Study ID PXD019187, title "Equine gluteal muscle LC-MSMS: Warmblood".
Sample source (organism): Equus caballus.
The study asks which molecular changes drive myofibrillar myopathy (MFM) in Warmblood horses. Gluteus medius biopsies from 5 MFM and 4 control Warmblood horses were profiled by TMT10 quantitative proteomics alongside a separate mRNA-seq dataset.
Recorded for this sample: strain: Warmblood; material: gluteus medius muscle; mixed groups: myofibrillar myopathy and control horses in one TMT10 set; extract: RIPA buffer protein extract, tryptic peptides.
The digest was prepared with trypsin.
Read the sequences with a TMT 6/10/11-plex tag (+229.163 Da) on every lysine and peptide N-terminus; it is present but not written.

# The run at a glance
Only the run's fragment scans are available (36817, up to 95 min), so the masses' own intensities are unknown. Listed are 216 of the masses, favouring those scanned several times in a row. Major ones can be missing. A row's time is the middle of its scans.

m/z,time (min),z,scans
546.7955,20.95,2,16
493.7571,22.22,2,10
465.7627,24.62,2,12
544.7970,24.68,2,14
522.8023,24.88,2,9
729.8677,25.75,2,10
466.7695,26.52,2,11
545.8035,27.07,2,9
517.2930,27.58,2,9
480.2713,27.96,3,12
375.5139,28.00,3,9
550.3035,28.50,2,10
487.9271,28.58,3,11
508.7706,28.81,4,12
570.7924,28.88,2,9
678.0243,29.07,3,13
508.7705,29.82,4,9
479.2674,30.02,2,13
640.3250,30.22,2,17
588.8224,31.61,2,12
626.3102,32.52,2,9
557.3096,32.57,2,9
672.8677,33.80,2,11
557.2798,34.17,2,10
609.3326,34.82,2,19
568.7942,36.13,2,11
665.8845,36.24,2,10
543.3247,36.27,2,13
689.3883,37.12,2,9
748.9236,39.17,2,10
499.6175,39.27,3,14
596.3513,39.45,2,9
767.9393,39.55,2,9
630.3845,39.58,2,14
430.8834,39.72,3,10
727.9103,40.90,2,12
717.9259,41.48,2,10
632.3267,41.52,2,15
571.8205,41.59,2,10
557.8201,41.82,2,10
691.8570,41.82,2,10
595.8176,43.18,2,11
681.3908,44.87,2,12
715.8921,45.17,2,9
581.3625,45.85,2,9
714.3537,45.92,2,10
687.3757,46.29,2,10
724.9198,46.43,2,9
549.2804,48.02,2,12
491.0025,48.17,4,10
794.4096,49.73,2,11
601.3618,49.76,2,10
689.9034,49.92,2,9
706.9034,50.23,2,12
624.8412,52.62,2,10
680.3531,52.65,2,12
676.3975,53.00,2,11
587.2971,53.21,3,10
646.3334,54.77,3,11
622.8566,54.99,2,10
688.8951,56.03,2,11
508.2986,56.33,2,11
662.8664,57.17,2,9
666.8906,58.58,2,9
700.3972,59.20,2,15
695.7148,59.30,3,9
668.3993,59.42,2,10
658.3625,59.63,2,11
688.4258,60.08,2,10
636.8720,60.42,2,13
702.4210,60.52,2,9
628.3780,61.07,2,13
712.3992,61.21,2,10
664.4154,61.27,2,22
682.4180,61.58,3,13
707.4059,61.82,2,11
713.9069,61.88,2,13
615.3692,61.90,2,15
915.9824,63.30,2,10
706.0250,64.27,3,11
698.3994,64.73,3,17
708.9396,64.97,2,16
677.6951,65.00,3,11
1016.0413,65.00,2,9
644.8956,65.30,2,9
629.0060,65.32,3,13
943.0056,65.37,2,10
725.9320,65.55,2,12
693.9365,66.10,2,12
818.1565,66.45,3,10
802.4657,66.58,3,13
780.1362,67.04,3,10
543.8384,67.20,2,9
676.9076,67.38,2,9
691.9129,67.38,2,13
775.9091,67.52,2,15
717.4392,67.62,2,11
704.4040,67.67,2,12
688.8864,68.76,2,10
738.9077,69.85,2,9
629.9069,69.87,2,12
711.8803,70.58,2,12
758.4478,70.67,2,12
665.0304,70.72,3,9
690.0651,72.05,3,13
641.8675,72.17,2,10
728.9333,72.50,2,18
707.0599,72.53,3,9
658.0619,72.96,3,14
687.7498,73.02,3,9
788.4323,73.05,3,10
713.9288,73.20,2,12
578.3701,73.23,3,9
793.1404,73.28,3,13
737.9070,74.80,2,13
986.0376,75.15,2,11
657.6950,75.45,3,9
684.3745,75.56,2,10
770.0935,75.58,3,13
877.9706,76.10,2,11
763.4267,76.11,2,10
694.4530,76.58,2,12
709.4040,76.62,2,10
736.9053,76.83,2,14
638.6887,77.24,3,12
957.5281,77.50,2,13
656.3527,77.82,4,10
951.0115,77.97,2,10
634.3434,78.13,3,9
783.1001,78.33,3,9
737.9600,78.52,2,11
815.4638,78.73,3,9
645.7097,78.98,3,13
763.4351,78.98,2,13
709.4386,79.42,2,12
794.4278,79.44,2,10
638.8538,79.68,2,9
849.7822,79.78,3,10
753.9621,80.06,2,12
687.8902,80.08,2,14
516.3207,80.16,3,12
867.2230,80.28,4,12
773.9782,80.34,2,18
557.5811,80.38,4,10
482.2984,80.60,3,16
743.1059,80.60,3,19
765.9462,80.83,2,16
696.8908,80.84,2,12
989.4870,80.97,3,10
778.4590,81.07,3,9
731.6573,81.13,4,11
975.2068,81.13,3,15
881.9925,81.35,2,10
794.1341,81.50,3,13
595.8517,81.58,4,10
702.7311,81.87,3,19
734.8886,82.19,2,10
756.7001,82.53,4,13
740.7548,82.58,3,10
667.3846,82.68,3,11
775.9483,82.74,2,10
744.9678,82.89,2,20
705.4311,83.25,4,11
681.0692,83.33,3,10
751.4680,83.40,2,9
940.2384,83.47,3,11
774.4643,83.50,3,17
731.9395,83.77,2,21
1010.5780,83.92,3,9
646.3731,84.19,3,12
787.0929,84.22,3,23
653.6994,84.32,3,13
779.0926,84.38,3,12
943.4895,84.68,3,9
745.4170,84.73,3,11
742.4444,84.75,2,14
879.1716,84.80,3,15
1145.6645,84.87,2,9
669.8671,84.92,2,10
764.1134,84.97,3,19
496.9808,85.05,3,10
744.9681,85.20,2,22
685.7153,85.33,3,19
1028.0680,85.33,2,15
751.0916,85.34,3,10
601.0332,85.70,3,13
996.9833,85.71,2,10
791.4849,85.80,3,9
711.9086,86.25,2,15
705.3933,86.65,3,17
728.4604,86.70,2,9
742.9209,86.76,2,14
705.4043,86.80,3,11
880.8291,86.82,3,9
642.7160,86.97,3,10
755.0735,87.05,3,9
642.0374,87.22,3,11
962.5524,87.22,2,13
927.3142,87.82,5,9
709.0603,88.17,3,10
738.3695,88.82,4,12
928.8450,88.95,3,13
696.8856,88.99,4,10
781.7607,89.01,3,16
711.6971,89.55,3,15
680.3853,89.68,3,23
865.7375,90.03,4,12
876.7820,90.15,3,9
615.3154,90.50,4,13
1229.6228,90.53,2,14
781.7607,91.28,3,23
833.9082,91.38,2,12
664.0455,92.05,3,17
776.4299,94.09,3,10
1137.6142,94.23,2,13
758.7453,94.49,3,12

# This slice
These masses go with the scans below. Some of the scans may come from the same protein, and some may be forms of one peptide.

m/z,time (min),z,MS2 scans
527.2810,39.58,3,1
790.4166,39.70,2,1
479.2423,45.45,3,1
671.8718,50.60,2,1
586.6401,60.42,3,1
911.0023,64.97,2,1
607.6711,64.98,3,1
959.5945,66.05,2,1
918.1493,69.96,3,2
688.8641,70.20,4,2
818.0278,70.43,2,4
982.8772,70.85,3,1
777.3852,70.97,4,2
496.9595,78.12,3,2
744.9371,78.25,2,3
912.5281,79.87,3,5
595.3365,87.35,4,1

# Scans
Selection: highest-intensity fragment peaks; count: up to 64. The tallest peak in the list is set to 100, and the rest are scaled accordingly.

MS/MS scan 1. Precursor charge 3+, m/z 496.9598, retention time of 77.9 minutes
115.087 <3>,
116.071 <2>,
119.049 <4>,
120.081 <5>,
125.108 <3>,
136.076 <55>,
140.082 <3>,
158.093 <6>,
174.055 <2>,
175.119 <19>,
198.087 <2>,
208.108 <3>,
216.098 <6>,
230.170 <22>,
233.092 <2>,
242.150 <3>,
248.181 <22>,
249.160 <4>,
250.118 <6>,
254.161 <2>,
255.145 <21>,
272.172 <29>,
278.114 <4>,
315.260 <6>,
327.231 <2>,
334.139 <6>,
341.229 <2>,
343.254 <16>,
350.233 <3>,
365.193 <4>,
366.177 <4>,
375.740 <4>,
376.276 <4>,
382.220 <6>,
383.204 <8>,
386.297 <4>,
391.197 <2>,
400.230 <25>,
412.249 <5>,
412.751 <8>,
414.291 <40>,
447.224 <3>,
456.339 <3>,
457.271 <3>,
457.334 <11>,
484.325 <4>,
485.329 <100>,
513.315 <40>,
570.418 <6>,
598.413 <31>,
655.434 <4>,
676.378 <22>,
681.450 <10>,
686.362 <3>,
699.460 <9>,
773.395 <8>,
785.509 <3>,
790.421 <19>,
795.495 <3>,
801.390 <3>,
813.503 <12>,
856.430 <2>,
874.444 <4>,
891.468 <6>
Identified fragments: y1 +R 175.119 | y2 +P 272.172 | y3 +Q 400.230 | y4 +L 513.315 | y5 +Y 676.378 | y6 +N 790.421 | y7 +T 891.468 | b1 +L 343.254 | b2 +A 414.291 | b3 +A 485.329 | b4 +L 598.413 | b5 +T 699.460 | b6 +N 813.503 | y1-NH3 158.093 | y2-H2O 254.161 | y2-NH3 255.145 | y3-H2O 382.220 | y3-NH3 383.204 | y6-NH3 773.395 | y7-NH3 874.444 | b5-H2O 681.450 | b6-H2O 795.495 | a1 315.260 | a2 386.297 | a3 457.334 | a4 570.418 | a6 785.509 | int. TN-H2O 198.087 | int. TN 216.098 | int. LQ 242.150 | int. NY-CO 250.118 | int. NY 278.114 | int. NYL 391.197 | imm. Y 136.076 | whole tag 230.170
Proposed peptides: {"LAALTNYLQPR": "firm"}

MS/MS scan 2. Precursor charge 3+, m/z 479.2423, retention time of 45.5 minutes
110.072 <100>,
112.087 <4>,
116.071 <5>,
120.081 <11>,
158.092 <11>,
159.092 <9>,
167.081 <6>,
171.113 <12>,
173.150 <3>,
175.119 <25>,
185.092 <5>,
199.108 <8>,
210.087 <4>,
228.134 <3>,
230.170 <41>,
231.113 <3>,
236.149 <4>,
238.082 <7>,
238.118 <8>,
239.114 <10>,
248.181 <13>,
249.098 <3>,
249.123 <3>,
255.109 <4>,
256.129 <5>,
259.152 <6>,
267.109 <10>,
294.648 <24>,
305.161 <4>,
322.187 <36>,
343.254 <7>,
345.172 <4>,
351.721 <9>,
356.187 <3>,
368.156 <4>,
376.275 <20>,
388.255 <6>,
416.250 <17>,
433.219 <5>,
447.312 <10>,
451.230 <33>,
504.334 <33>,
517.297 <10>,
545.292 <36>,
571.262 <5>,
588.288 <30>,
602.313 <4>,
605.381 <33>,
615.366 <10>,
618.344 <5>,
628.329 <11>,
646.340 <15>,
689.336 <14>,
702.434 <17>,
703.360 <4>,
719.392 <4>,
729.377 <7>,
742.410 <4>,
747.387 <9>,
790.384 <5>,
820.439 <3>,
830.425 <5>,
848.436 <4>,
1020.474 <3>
Identified fragments: y1 +R 175.119 | y2 +F 322.187 | y3 +E 451.230 | y4 +H 588.288 | y4^2 294.648 | y5 +T 689.336 | y5^2 345.172 | y6 +T 790.384 | y8 +ET 1020.474 | b1 +W 416.250 | b2 +E 545.292 | b3 +T 646.340 | b4 +T 747.387 | b5 +T 848.436 | y1-NH3 158.092 | y2-NH3 305.161 | y3-H2O 433.219 | y4-NH3 571.262 | b3-H2O 628.329 | b4-H2O 729.377 | b5-H2O 830.425 | a1 388.255 | a2 517.297 | a3 618.344 | a4 719.392 | a5 820.439 | int. TH 239.114 | int. HE-H2O 249.098 | int. HE 267.109 | int. THE 368.156 | imm. H 110.072 | imm. R-NH3 112.087 | imm. F 120.081 | imm. W 159.092 | whole tag 230.170
Proposed peptides: {"WETTTHEFR": "firm"}

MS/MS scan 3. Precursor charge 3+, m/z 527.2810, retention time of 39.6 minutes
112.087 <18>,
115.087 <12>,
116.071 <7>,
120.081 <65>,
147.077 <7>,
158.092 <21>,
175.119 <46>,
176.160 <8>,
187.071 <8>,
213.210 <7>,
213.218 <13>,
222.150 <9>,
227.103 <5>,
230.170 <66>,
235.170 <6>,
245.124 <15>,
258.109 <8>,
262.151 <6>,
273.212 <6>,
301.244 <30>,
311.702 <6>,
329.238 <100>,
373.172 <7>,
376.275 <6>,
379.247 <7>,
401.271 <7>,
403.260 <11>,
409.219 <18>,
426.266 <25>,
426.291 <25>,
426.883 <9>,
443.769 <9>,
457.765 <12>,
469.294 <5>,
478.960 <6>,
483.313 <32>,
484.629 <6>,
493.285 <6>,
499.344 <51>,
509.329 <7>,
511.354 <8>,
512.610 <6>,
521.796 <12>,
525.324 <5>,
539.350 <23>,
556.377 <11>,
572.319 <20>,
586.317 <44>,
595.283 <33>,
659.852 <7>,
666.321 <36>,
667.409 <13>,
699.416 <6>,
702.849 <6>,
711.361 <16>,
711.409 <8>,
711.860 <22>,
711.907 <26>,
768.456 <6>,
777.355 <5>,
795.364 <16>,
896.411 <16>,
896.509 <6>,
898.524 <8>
Identified fragments: y1 +R 175.119 | y2 +S 262.151 | y3 +F 409.219 | y5 +GE 595.283 | y6 +A 666.321 | y7 +E 795.364 | y8 +T 896.411 | b2^2 +GR 222.150 | b3 +L 556.377 | b6^2 +QTE 457.765 | b7^2 +A 493.285 | b8^2 +G 521.796 | b9^2 +E 586.317 | b10^2 +F 659.852 | y1-NH3 158.092 | y2-NH3 245.124 | y7-H2O 777.355 | b2-NH3 426.266 | b3-NH3 539.350 | b4-NH3 667.409 | b5-NH3 768.456 | b6-H2O 896.509 | int. GE 187.071 | int. EAG 258.109 | imm. R-NH3 112.087 | imm. F 120.081 | whole tag 230.170
Proposed peptides: {"GRLQTEAGEFSR": "firm"}

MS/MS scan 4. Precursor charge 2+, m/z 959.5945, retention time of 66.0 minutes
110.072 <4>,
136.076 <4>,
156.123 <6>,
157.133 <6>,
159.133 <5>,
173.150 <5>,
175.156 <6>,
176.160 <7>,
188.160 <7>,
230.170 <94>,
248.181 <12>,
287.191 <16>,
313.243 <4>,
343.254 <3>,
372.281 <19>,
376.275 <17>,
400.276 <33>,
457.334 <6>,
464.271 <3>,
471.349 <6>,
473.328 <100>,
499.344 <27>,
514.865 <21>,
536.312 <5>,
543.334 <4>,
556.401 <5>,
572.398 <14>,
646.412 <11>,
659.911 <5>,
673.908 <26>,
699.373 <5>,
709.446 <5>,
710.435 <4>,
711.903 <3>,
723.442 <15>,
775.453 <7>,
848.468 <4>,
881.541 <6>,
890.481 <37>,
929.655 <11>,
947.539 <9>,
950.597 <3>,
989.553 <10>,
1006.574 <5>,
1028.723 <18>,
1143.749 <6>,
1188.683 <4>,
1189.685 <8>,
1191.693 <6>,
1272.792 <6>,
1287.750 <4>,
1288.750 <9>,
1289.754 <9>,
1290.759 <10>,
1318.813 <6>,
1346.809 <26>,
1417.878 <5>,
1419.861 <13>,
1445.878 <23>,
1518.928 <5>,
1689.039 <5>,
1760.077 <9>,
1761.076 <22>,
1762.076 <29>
Identified fragments: y1 +K 376.275 | y2 +P 473.328 | y3 +V 572.398 | y4 +K 929.655 | y5 +V 1028.723 | y5^2 514.865 | y6 +D 1143.749 | y7 +E 1272.792 | y8 +F 1419.861 | y8^2 710.435 | y9 +V 1518.928 | b1 +G 287.191 | b2 +I 400.276 | b3 +V 499.344 | b4 +F 646.412 | b5 +E 775.453 | b6 +D 890.481 | b7 +V 989.553 | b8 +K 1346.809 | b8^2 673.908 | b9 +V 1445.878 | b9^2 723.442 | a2 372.281 | a3 471.349 | a8 1318.813 | a9 1417.878 | parent-H2O^2 950.597 | int. VK 457.334 | int. VKV 556.401 | whole tag 230.170
Proposed peptides: {"GIVFEDVKVPK": "firm"}

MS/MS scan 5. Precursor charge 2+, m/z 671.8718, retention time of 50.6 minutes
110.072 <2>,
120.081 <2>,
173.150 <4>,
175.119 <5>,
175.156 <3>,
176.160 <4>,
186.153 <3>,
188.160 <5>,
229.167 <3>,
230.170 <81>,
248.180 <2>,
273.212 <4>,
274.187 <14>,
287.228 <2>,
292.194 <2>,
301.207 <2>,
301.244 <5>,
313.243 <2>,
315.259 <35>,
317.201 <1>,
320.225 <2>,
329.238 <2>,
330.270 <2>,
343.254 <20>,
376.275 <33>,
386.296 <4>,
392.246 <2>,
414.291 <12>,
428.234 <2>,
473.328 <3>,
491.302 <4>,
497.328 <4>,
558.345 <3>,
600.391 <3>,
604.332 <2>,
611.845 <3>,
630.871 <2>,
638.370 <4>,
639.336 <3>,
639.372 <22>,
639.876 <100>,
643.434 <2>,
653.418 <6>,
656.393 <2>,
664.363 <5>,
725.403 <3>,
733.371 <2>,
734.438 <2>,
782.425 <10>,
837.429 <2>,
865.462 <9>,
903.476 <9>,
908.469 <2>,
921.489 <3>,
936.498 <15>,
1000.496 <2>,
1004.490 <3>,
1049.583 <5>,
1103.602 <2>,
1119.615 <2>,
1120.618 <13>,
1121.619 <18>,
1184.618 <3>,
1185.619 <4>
Identified fragments: y1 +K 376.275 | y2 +D 491.302 | y3 +F 638.370 | y4 +S 725.403 | y5 +G 782.425 | y7 +AM[+15.9949] 1000.496 | b1 +I 343.254 | b2 +A 414.291 | y6-CH4SO 865.462 | y7-CH4SO 936.498 | b3-CH4SO 497.328 | b7-CH4SO 903.476 | a1 315.259 | a2 386.296 | parent-CH4SO^2 639.876 | imm. F 120.081 | whole tag 230.170
Proposed peptides: {"IAM[+15.9949]GSFDK": "firm"}

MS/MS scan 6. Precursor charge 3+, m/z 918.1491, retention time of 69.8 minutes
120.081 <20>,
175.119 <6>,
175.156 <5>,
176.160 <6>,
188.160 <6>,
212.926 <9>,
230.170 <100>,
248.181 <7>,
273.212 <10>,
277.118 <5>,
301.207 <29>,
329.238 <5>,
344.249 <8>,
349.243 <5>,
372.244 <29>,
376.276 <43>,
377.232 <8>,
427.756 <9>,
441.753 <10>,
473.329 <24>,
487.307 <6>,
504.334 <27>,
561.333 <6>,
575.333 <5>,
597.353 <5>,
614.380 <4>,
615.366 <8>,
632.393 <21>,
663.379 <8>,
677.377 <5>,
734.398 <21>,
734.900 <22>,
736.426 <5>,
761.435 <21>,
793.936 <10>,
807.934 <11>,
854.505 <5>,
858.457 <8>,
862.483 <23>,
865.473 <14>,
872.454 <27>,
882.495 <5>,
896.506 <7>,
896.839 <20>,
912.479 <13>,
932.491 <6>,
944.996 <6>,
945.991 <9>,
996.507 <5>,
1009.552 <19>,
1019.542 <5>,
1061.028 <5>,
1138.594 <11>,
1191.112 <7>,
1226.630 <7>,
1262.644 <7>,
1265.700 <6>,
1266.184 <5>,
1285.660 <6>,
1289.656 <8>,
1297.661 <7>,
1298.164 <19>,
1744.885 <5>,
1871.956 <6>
Identified fragments: y1 +K 376.276 | y2 +Q 504.334 | y3 +Q 632.393 | y4 +E 761.435 | y5 +T 862.483 | y6 +F 1009.552 | y7 +E 1138.594 | y8 +F 1285.660 | y18^2 1191.112 | y19^2 +A 1226.630 | b1 +A 301.207 | b2 +A 372.244 | b4 +PQ 597.353 | b5^2 +R 377.232 | b6 +E 882.495 | b6^2 441.753 | b9^2 +PGL 575.333 | b11^2 +GF 677.377 | b12^2 +N 734.398 | b13^2 +F 807.934 | b14^2 +E 872.454 | b15^2 +F 945.991 | b16^2 +T 996.507 | b17^2 +E 1061.028 | y2-NH3 487.307 | y3-H2O 614.380 | y3-NH3 615.366 | b5-NH3 736.426 | b6-NH3 865.473 | b8-NH3 1019.542 | a1 273.212 | a2 344.249 | a6 854.505 | parent-NH3^3 912.479 | int. FE 277.118 | imm. F 120.081 | whole tag 230.170 | b12^2 13C 734.900
Proposed peptides: {"AAPQREPGLGFNFEFTEQQK": "firm"}

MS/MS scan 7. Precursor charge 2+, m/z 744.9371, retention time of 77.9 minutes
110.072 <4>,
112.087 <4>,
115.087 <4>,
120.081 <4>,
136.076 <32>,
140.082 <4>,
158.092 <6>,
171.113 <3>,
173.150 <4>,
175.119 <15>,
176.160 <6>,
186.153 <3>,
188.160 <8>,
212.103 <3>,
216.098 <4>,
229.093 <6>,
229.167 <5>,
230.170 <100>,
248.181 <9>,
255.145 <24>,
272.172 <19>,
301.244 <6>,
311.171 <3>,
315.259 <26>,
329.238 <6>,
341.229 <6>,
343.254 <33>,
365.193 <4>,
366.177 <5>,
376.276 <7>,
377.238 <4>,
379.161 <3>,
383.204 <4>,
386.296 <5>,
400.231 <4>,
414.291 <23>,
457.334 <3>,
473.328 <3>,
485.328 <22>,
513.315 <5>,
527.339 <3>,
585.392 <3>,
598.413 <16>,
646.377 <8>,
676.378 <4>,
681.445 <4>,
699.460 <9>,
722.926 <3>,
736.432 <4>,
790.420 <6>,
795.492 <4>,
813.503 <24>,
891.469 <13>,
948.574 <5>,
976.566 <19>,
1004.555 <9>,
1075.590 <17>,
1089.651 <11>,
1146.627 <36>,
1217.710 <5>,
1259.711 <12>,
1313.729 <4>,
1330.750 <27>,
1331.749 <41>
Same neutral mass as scan 1, at another charge and at about the same time. The peaks in common include scan 1's b6, y1, y2, y3, y4, y5, y6 and y7.
Identified fragments: y1 +R 175.119 | y2 +P 272.172 | y3 +Q 400.231 | y4 +L 513.315 | y5 +Y 676.378 | y6 +N 790.420 | y7 +T 891.469 | y8 +L 1004.555 | y9 +A 1075.590 | y10 +A 1146.627 | b1 +L 343.254 | b2 +A 414.291 | b3 +A 485.328 | b4 +L 598.413 | b5 +T 699.460 | b6 +N 813.503 | b7 +Y 976.566 | b8 +L 1089.651 | b9 +Q 1217.710 | y1-NH3 158.092 | y2-NH3 255.145 | y3-NH3 383.204 | b5-H2O 681.445 | b6-H2O 795.492 | a1 315.259 | a2 386.296 | a3 457.334 | a7 948.574 | parent-NH3^2 736.432 | int. TN 216.098 | int. TNY 379.161 | imm. R-NH3 112.087 | imm. Y 136.076 | whole tag 230.170
Proposed peptides: {"LAALTNYLQPR": "firm"}

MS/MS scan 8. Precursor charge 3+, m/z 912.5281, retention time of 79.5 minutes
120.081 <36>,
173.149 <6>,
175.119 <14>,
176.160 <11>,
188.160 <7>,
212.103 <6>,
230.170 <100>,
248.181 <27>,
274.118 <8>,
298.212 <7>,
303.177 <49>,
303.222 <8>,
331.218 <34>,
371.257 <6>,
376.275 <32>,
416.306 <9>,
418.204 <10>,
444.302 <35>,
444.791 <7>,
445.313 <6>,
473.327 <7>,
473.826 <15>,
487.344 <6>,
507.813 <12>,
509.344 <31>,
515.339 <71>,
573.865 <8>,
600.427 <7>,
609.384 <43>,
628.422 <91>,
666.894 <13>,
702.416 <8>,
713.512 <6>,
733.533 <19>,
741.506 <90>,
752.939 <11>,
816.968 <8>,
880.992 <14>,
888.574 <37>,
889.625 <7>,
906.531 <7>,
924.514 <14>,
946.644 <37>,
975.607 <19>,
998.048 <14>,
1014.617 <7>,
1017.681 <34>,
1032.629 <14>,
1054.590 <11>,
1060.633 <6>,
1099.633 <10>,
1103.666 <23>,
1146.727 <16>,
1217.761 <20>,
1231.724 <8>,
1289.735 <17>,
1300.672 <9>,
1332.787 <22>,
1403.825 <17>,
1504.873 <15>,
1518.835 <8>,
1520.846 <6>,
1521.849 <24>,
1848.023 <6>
Identified fragments: y1 +K 376.275 | y2 +K 733.533 | y4 +GV 889.625 | y4^2 445.313 | y5 +G 946.644 | y5^2 473.826 | y6 +A 1017.681 | y6^2 509.344 | y7 +E 1146.727 | y7^2 573.865 | y8 +A 1217.761 | y8^2 609.384 | y9^2 +D 666.894 | y10^2 +A 702.416 | y11 +T 1504.873 | y11^2 752.939 | y12^2 +Q 816.968 | y14^2 +GA 880.992 | y15 +S 1848.023 | y15^2 924.514 | y16^2 +F 998.048 | y17^2 +L 1054.590 | b1 +T 331.218 | b2 +L 444.302 | b3 +A 515.339 | b4 +L 628.422 | b5 +L 741.506 | b6 +F 888.574 | b7 +S 975.607 | b8 +G 1032.629 | b9 +A 1103.666 | b10 +Q 1231.724 | b13 +TAD 1518.835 | b8-H2O 1014.617 | a1 303.222 | a2 416.306 | a3 487.344 | a4 600.427 | a5 713.512 | parent-H2O^3 906.531 | int. LAL 298.212 | imm. F 120.081 | whole tag 230.170
Proposed peptides: {"TLALLFSGAQTADAEAGGVKK": "firm"}

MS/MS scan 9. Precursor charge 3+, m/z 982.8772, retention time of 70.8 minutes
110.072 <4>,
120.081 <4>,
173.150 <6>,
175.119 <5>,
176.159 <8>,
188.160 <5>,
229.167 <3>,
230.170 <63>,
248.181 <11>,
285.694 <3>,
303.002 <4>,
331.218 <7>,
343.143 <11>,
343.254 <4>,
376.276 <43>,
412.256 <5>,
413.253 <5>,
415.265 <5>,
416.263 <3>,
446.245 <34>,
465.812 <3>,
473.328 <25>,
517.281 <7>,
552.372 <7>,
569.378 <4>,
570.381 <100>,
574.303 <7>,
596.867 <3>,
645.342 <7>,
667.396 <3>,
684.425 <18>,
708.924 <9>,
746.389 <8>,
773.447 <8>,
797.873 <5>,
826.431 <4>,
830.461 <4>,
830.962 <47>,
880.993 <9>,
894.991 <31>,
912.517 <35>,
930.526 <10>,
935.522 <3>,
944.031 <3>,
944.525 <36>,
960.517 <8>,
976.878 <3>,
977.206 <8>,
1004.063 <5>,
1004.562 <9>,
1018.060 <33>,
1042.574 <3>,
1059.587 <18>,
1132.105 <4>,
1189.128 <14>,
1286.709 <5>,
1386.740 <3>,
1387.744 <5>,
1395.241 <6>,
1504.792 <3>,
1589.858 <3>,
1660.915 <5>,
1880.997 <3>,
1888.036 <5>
Identified fragments: y1 +K 376.276 | y2 +P 473.328 | y3 +P 570.381 | y3^2 285.694 | y4 +N 684.425 | y6 +PM 912.517 | y9 +QVF 1286.709 | b1 +T 331.218 | b2 +D 446.245 | b3 +A 517.281 | b4 +G 574.303 | b5 +A 645.342 | b6 +T 746.389 | b8 +LT 960.517 | b9 +V 1059.587 | b10^2 +K 708.924 | b11^2 +E 773.447 | b12 +D 1660.915 | b12^2 830.962 | b13^2 +Q 894.991 | b14 +V 1888.036 | b14^2 944.525 | b15^2 +F 1018.060 | b17^2 +PM 1132.105 | b18^2 +N 1189.128 | y3-H2O 552.372 | y4-NH3 667.396 | b14-H2O^2 935.522 | parent-H2O^3 976.878 | parent-NH3^3 977.206 | int. PMN 343.143 | imm. F 120.081 | whole tag 230.170
Proposed peptides: {"TDAGATLTVKEDQVFPMNPPK": "firm"}

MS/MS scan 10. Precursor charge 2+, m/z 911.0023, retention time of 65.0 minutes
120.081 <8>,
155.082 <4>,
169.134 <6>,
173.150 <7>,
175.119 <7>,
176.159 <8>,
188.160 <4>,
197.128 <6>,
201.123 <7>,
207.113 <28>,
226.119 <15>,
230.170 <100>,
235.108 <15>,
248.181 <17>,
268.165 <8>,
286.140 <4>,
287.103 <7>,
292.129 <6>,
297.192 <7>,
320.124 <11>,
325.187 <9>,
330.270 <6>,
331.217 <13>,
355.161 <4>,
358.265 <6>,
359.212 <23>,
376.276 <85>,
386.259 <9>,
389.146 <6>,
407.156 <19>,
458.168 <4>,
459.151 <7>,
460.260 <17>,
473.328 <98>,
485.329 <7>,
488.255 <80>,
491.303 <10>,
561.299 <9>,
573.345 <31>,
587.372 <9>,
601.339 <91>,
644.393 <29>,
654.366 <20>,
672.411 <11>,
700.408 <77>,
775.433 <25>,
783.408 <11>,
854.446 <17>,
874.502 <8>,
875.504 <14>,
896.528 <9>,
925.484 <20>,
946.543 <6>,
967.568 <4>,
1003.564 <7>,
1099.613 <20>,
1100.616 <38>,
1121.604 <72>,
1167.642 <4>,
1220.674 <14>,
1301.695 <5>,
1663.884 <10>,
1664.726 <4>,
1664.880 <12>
Identified fragments: y1 +K 376.276 | y2 +D 491.303 | y3 +Y 654.366 | y4 +E 783.408 | y5 +A 854.446 | y6 +A 925.484 | y8 +PV 1121.604 | y9 +V 1220.674 | b1 +E 359.212 | b2 +E 488.255 | b3 +I 601.339 | b4 +V 700.408 | b6 +PV 896.528 | b7 +A 967.568 | b9 +AE 1167.642 | y1-H2O 358.265 | a1 331.217 | a2 460.260 | a3 573.345 | a4 672.411 | int. VP-CO 169.134 | int. VP 197.128 | int. PVA 268.165 | whole tag 230.170
Proposed peptides: {"EEIVPVAAEYDK": "firm"}

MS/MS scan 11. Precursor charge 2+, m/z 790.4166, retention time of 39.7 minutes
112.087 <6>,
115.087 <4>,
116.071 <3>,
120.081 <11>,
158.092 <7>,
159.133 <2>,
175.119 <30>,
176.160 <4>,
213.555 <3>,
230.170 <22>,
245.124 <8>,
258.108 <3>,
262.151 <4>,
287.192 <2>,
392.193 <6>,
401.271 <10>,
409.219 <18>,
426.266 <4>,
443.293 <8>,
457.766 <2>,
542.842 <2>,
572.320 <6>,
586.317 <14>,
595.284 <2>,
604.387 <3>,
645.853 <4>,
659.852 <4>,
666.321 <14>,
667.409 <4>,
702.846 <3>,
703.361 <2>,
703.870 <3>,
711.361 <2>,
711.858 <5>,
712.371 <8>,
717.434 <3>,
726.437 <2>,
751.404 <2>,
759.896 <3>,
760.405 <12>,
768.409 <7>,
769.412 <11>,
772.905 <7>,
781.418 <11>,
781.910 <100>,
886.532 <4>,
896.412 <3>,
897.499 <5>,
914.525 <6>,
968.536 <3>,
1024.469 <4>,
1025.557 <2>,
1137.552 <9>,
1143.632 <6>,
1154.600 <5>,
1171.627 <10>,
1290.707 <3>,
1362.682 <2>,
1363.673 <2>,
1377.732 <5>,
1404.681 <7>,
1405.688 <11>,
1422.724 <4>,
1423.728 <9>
Same neutral mass as scan 3, at another charge and at about the same time. Recurring here: scan 3's b9^2, b10^2, y1, y2, y3, y5, y6 and y8.
Identified fragments: y1 +R 175.119 | y2 +S 262.151 | y3 +F 409.219 | y5 +GE 595.284 | y6 +A 666.321 | y8 +TE 896.412 | y9 +Q 1024.469 | y10 +L 1137.552 | b1 +G 287.192 | b2 +R 443.293 | b6 914.525 | b6^2 457.766 | b9 +AGE 1171.627 | b9^2 586.317 | b10^2 +F 659.852 | b11^2 +S 703.361 | y1-NH3 158.092 | y2-NH3 245.124 | y3-NH3 392.193 | b2-NH3 426.266 | b4-NH3 667.409 | b6-NH3 897.499 | b7-NH3 968.536 | b8-NH3 1025.557 | b9-NH3 1154.600 | a6 886.532 | a9 1143.632 | parent-H2O^2 781.418 | parent-NH3^2 781.910 | int. EAG 258.108 | imm. R-NH3 112.087 | imm. F 120.081 | whole tag 230.170 | b11^2 13C 703.870
Proposed peptides: {"GRLQTEAGEFSR": "firm"}

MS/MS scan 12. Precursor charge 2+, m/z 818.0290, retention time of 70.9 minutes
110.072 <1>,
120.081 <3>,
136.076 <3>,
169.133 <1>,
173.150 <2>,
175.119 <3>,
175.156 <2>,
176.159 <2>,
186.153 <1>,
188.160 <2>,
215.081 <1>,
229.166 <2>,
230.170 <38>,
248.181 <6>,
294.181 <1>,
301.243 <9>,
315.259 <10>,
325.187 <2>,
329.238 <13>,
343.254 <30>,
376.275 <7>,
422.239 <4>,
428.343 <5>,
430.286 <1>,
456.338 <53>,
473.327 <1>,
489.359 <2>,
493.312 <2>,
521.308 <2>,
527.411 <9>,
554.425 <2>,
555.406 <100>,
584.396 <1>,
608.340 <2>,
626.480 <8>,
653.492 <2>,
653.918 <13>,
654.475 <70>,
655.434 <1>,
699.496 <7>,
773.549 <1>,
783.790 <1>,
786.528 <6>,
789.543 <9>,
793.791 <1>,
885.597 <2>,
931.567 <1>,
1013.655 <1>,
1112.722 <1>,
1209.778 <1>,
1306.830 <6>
Identified fragments: y1 +K 376.275 | y2 +L 489.359 | y6 1209.778 | y7 +P 1306.830 | y7^2 653.918 | b1 +V 329.238 | a1 301.243 | imm. Y 136.076 | whole tag 230.170
Proposed peptides: {"VPSIYKLK": "good", "VTGFLSRRLK": "speculative"}
Another sequence also explains some of the peaks.

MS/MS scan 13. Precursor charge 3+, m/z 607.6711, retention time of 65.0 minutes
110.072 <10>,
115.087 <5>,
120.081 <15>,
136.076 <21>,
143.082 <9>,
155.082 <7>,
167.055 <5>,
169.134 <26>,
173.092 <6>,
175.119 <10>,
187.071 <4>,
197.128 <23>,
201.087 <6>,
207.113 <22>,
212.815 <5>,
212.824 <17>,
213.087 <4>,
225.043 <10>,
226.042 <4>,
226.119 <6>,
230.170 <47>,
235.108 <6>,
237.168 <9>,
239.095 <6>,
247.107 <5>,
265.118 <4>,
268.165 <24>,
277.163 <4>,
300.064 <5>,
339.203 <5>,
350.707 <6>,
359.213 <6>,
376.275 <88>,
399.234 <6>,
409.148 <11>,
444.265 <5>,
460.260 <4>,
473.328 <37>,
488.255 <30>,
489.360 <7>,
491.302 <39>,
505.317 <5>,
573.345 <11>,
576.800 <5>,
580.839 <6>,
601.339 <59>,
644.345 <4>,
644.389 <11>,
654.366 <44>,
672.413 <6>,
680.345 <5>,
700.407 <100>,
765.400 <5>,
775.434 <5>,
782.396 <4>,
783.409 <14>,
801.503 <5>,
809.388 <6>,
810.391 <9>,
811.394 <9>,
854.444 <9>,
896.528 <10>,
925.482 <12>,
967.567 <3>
The same neutral mass as scan 10, at another charge and at about the same time. Recurring here: that scan's b6, b7, y1, y2, y3, y4, y5 and y6.
Identified fragments: y1 +K 376.275 | y2 +D 491.302 | y3 +Y 654.366 | y4 +E 783.409 | y5 +A 854.444 | y6 +A 925.482 | b1 +E 359.213 | b2 +E 488.255 | b3 +I 601.339 | b4 +V 700.407 | b6 +PV 896.528 | b7 +A 967.567 | y4-H2O 765.400 | a2 460.260 | a3 573.345 | a4 672.413 | int. AA-CO 115.087 | int. AA 143.082 | int. VP-CO 169.134 | int. AE-CO 173.092 | int. VP 197.128 | int. AE 201.087 | int. PVA 268.165 | int. PVAA 339.203 | imm. Y 136.076 | whole tag 230.170
Proposed peptides: {"EEIVPVAAEYDK": "firm"}

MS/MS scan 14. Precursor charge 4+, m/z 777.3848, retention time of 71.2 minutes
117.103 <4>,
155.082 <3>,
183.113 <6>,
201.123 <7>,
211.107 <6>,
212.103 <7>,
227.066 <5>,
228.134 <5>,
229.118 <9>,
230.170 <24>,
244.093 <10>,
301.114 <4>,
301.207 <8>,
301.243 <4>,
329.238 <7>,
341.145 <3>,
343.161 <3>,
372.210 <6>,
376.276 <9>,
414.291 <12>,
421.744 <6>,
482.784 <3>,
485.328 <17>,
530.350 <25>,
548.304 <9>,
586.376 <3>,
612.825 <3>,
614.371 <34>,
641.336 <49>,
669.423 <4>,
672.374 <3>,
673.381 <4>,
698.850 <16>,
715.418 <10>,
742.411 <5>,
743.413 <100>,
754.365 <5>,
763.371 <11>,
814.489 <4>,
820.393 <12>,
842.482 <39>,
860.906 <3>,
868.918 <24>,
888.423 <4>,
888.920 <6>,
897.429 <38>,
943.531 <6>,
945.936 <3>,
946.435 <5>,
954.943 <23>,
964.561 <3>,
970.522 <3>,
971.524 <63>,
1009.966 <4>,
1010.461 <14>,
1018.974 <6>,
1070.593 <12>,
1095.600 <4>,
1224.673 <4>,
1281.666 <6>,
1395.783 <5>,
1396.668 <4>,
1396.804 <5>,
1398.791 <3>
Identified fragments: y1 +K 376.276 | y3 +PG 530.350 | y6 +FMR 964.561 | y6^2 482.784 | y7 +M 1095.600 | y7^2 548.304 | y8^2 +E 612.825 | y9 +G 1281.666 | y9^2 641.336 | y10^2 +D 698.850 | y11^2 +E 763.371 | y12^2 +N 820.393 | y13^2 +P 868.918 | y14^2 +G 897.429 | y15^2 +D 954.943 | y16^2 +Q 1018.974 | b1 +A 301.207 | b2 +L 414.291 | b3 +A 485.328 | b4 +E 614.371 | b5 +E 743.413 | b6 +V 842.482 | b7 +E 971.524 | b8 +V 1070.593 | y4-NH3 669.423 | y11-H2O^2 754.365 | y14-H2O^2 888.423 | y14-NH3^2 888.920 | y15-H2O^2 945.936 | y15-NH3^2 946.435 | y16-H2O^2 1009.966 | y16-NH3^2 1010.461 | a4 586.376 | a5 715.418 | a6 814.489 | a7 943.531 | int. GP 155.082 | int. EV-CO 201.123 | int. EV-H2O 211.107 | int. PN 212.103 | int. VQ 228.134 | int. EV 229.118 | int. QD 244.093 | int. QDG 301.114 | int. PNE 341.145 | int. VQD 343.161 | whole tag 230.170
Proposed peptides: {"ALAEEVEVQDGPNEDGEMFMRPGK": "firm"}

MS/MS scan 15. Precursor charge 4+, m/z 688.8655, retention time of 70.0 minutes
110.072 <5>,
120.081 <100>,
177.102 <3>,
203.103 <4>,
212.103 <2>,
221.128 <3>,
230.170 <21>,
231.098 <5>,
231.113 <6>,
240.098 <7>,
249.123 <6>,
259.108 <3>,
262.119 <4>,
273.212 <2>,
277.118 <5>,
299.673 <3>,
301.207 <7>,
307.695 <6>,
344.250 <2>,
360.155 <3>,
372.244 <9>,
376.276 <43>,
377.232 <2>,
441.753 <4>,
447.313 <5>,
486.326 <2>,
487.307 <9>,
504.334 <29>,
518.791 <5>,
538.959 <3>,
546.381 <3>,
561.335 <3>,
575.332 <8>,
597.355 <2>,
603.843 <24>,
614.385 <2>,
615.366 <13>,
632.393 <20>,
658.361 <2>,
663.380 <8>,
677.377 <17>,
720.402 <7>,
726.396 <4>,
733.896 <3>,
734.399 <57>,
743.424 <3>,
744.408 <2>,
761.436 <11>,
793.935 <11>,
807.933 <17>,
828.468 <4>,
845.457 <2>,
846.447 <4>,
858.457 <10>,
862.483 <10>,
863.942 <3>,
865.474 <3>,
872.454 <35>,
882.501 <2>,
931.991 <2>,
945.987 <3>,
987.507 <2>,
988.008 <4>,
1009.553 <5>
The same neutral mass as scan 6, in a different charge state and at about the same time. Shared peaks include scan 6's b14^2, b15^2, y1, y2, y3, y4, y5 and y6.
Identified fragments: y1 +K 376.276 | y2 +Q 504.334 | y3 +Q 632.393 | y4 +E 761.436 | y5 +T 862.483 | y6 +F 1009.553 | b1 +A 301.207 | b2 +A 372.244 | b4 +PQ 597.355 | b5^2 +R 377.232 | b6 +E 882.501 | b6^2 441.753 | b8^2 +PG 518.791 | b9^2 +L 575.332 | b10^2 +G 603.843 | b11^2 +F 677.377 | b12^2 +N 734.399 | b13^2 +F 807.933 | b14^2 +E 872.454 | b15^2 +F 945.987 | y2-H2O 486.326 | y2-NH3 487.307 | y3-H2O 614.385 | y3-NH3 615.366 | y4-H2O 743.424 | y4-NH3 744.408 | y5-NH3 845.457 | b6-NH3 865.474 | b14-NH3^2 863.942 | b16-H2O^2 987.507 | b16-NH3^2 988.008 | a1 273.212 | a2 344.250 | int. TE-CO 203.103 | int. FT-CO 221.128 | int. TE 231.098 | int. FT-H2O 231.113 | int. FT 249.123 | int. FE-H2O 259.108 | int. FN 262.119 | int. FE 277.118 | imm. F 120.081 | whole tag 230.170
Proposed peptides: {"AAPQREPGLGFNFEFTEQQK": "firm"}

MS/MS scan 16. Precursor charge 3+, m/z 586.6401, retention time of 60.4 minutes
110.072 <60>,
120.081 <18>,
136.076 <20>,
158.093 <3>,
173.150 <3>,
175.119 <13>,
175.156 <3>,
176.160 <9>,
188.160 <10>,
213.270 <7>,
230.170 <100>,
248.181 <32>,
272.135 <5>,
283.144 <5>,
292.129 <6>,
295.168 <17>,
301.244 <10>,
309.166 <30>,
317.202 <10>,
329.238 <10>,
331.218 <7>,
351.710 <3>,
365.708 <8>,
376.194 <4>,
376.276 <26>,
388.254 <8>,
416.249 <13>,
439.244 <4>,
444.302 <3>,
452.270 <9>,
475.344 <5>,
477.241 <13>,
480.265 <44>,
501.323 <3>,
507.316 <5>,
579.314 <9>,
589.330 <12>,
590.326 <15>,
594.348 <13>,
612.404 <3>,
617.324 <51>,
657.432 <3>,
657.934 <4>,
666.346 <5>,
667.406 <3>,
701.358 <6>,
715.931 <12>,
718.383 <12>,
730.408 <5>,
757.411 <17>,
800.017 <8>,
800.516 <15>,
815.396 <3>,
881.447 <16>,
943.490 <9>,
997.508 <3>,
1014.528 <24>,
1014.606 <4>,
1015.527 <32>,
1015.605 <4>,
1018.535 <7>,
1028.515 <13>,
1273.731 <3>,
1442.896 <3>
Identified fragments: y1 +R 175.119 | y3 +SN 376.194 | y4 +T 477.241 | y5 +I 590.326 | y6 +Q 718.383 | y7 +Y 881.447 | y8 +F 1028.515 | b1 +S 317.202 | b2 +Y 480.265 | b3 +H 617.324 | b3^2 309.166 | b4 +I 730.408 | b4^2 365.708 | b5^2 +F 439.244 | y1-NH3 158.093 | y2-NH3 272.135 | y6-NH3 701.358 | a2 452.270 | a3 589.330 | int. YQ 292.129 | imm. H 110.072 | imm. F 120.081 | imm. Y 136.076 | whole tag 230.170
Proposed peptides: {"SYHIFYQITSNR": "firm"}

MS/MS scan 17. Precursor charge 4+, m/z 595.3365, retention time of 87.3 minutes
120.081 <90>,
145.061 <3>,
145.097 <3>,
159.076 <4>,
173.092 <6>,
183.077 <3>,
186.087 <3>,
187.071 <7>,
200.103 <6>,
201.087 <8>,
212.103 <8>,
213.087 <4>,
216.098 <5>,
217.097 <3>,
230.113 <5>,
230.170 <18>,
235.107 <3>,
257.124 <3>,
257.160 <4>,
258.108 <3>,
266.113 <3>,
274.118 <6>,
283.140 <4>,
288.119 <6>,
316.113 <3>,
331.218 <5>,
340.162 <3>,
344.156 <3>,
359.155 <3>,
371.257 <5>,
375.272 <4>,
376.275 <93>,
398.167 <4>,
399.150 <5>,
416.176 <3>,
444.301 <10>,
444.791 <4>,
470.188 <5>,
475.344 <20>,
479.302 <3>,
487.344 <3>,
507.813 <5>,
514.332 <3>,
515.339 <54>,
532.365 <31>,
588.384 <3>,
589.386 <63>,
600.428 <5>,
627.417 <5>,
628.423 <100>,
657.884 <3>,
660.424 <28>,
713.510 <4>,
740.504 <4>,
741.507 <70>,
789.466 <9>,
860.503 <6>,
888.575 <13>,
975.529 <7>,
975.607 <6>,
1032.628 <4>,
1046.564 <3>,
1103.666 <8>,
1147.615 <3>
Relative to scan 8, this peptide measures about 357.25 Da lighter. Recurring here: that scan's b3, b4, b5, b6, b7, b8, b9 and y1. Moved by the same mass: that scan's y5 to 589.386 (y4 here), y6 to 660.424 (y5 here), y7 to 789.466 (y6 here), y8 to 860.503 (y7 here), y11 to 1147.615 (y10 here).
Identified fragments: y1 +K 376.275 | y2 +V 475.344 | y3 +G 532.365 | y4 +G 589.386 | y5 +A 660.424 | y6 +E 789.466 | y7 +A 860.503 | y8 +D 975.529 | y9 +A 1046.564 | y10 +T 1147.615 | b1 +T 331.218 | b2 +L 444.301 | b3 +A 515.339 | b4 +L 628.423 | b5 +L 741.507 | b6 +F 888.575 | b7 +S 975.607 | b8 +G 1032.628 | b9 +A 1103.666 | a3 487.344 | a4 600.428 | a5 713.510 | int. SG 145.061 | int. TA-CO 145.097 | int. AD-CO 159.076 | int. TA 173.092 | int. AE-H2O 183.077 | int. AGG 186.087 | int. AD 187.071 | int. AQ 200.103 | int. AE 201.087 | int. QT-H2O 212.103 | int. SGA 216.098 | int. FS-H2O 217.097 | int. QT 230.113 | int. FS 235.107 | int. GAQ 257.124 | int. ADA 258.108 | int. TAD 288.119 | int. DAE 316.113 | int. SGAQ 344.156 | int. TADA 359.155 | int. QTAD 416.176 | imm. F 120.081 | whole tag 230.170
Proposed peptides: {"TLALLFSGAQTADAEAGGVK": "firm"}

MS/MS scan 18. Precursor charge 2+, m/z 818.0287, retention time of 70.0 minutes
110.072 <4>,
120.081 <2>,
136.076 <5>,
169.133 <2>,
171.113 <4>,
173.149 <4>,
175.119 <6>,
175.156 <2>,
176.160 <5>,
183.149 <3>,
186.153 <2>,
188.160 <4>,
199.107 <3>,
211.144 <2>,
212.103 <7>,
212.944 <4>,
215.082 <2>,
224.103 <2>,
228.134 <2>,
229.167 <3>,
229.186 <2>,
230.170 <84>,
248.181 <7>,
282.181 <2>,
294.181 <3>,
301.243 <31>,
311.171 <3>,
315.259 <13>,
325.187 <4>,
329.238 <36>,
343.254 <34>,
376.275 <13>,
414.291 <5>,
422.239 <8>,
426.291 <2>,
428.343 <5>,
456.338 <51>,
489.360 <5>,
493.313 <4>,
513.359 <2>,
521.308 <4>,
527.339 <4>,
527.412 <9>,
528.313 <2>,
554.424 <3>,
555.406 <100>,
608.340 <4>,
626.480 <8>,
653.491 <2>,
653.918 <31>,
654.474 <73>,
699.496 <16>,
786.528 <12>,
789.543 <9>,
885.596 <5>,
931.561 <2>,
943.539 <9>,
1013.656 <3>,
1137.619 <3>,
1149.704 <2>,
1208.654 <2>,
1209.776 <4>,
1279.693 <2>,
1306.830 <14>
The same precursor as scan 12. Recurring here: that scan's b1, y1 and y2.
Identified fragments: y1 +K 376.275 | y2 +L 489.360 | b1 +V 329.238 | b2 +P 426.291 | a1 301.243 | imm. Y 136.076 | whole tag 230.170
Proposed peptides: {"VPSIYKLK": "good"}

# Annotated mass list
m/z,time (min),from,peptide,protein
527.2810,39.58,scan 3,GRLQTEAGEFSR,MYH2
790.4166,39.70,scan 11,GRLQTEAGEFSR,MYH2
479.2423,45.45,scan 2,WETTTHEFR,TANGO2
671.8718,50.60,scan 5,IAM[+15.9949]GSFDK,ACADM
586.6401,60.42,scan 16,SYHIFYQITSNR,MYH2
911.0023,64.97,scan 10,EEIVPVAAEYDK,ACADM
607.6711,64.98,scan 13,EEIVPVAAEYDK,ACADM
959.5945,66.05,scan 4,GIVFEDVKVPK,ACADM
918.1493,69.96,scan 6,AAPQREPGLGFNFEFTEQQK,ACADM
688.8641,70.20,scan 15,AAPQREPGLGFNFEFTEQQK,ACADM
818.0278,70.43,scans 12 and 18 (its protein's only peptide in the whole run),VPSIYKLK,GAS2L2 (rests on one peptide)
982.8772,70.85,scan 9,TDAGATLTVKEDQVFPMNPPK,MYH2
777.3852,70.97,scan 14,ALAEEVEVQDGPNEDGEMFMRPGK,CYC1
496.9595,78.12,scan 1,LAALTNYLQPR,TANGO2
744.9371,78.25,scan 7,LAALTNYLQPR,TANGO2
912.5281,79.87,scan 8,TLALLFSGAQTADAEAGGVKK,MYH2
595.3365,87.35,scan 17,TLALLFSGAQTADAEAGGVK,MYH2

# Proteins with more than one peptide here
- Scans 1, 2 and 7: 2 peptides of Transport and golgi organization 2 homolog (TANGO2, H9GZU4). These scans cover residues 123-133 and 318-326 of its 329 residues.
- Scans 3, 8, 9, 11, 16 and 17: 5 peptides of Myosin-2 (MYH2, Q8MJV1). These scans cover residues 64-84, 283-294, 617-637 and 1280-1291 of its 1937 residues.
- Scans 4, 5, 6, 10, 13 and 15: 4 peptides of Medium-chain specific acyl-CoA dehydrogenase, mitochondrial (ACADM, A0A3Q2H5D7). These scans cover residues 32-51, 63-74, 254-264 and 277-284 of its 426 residues.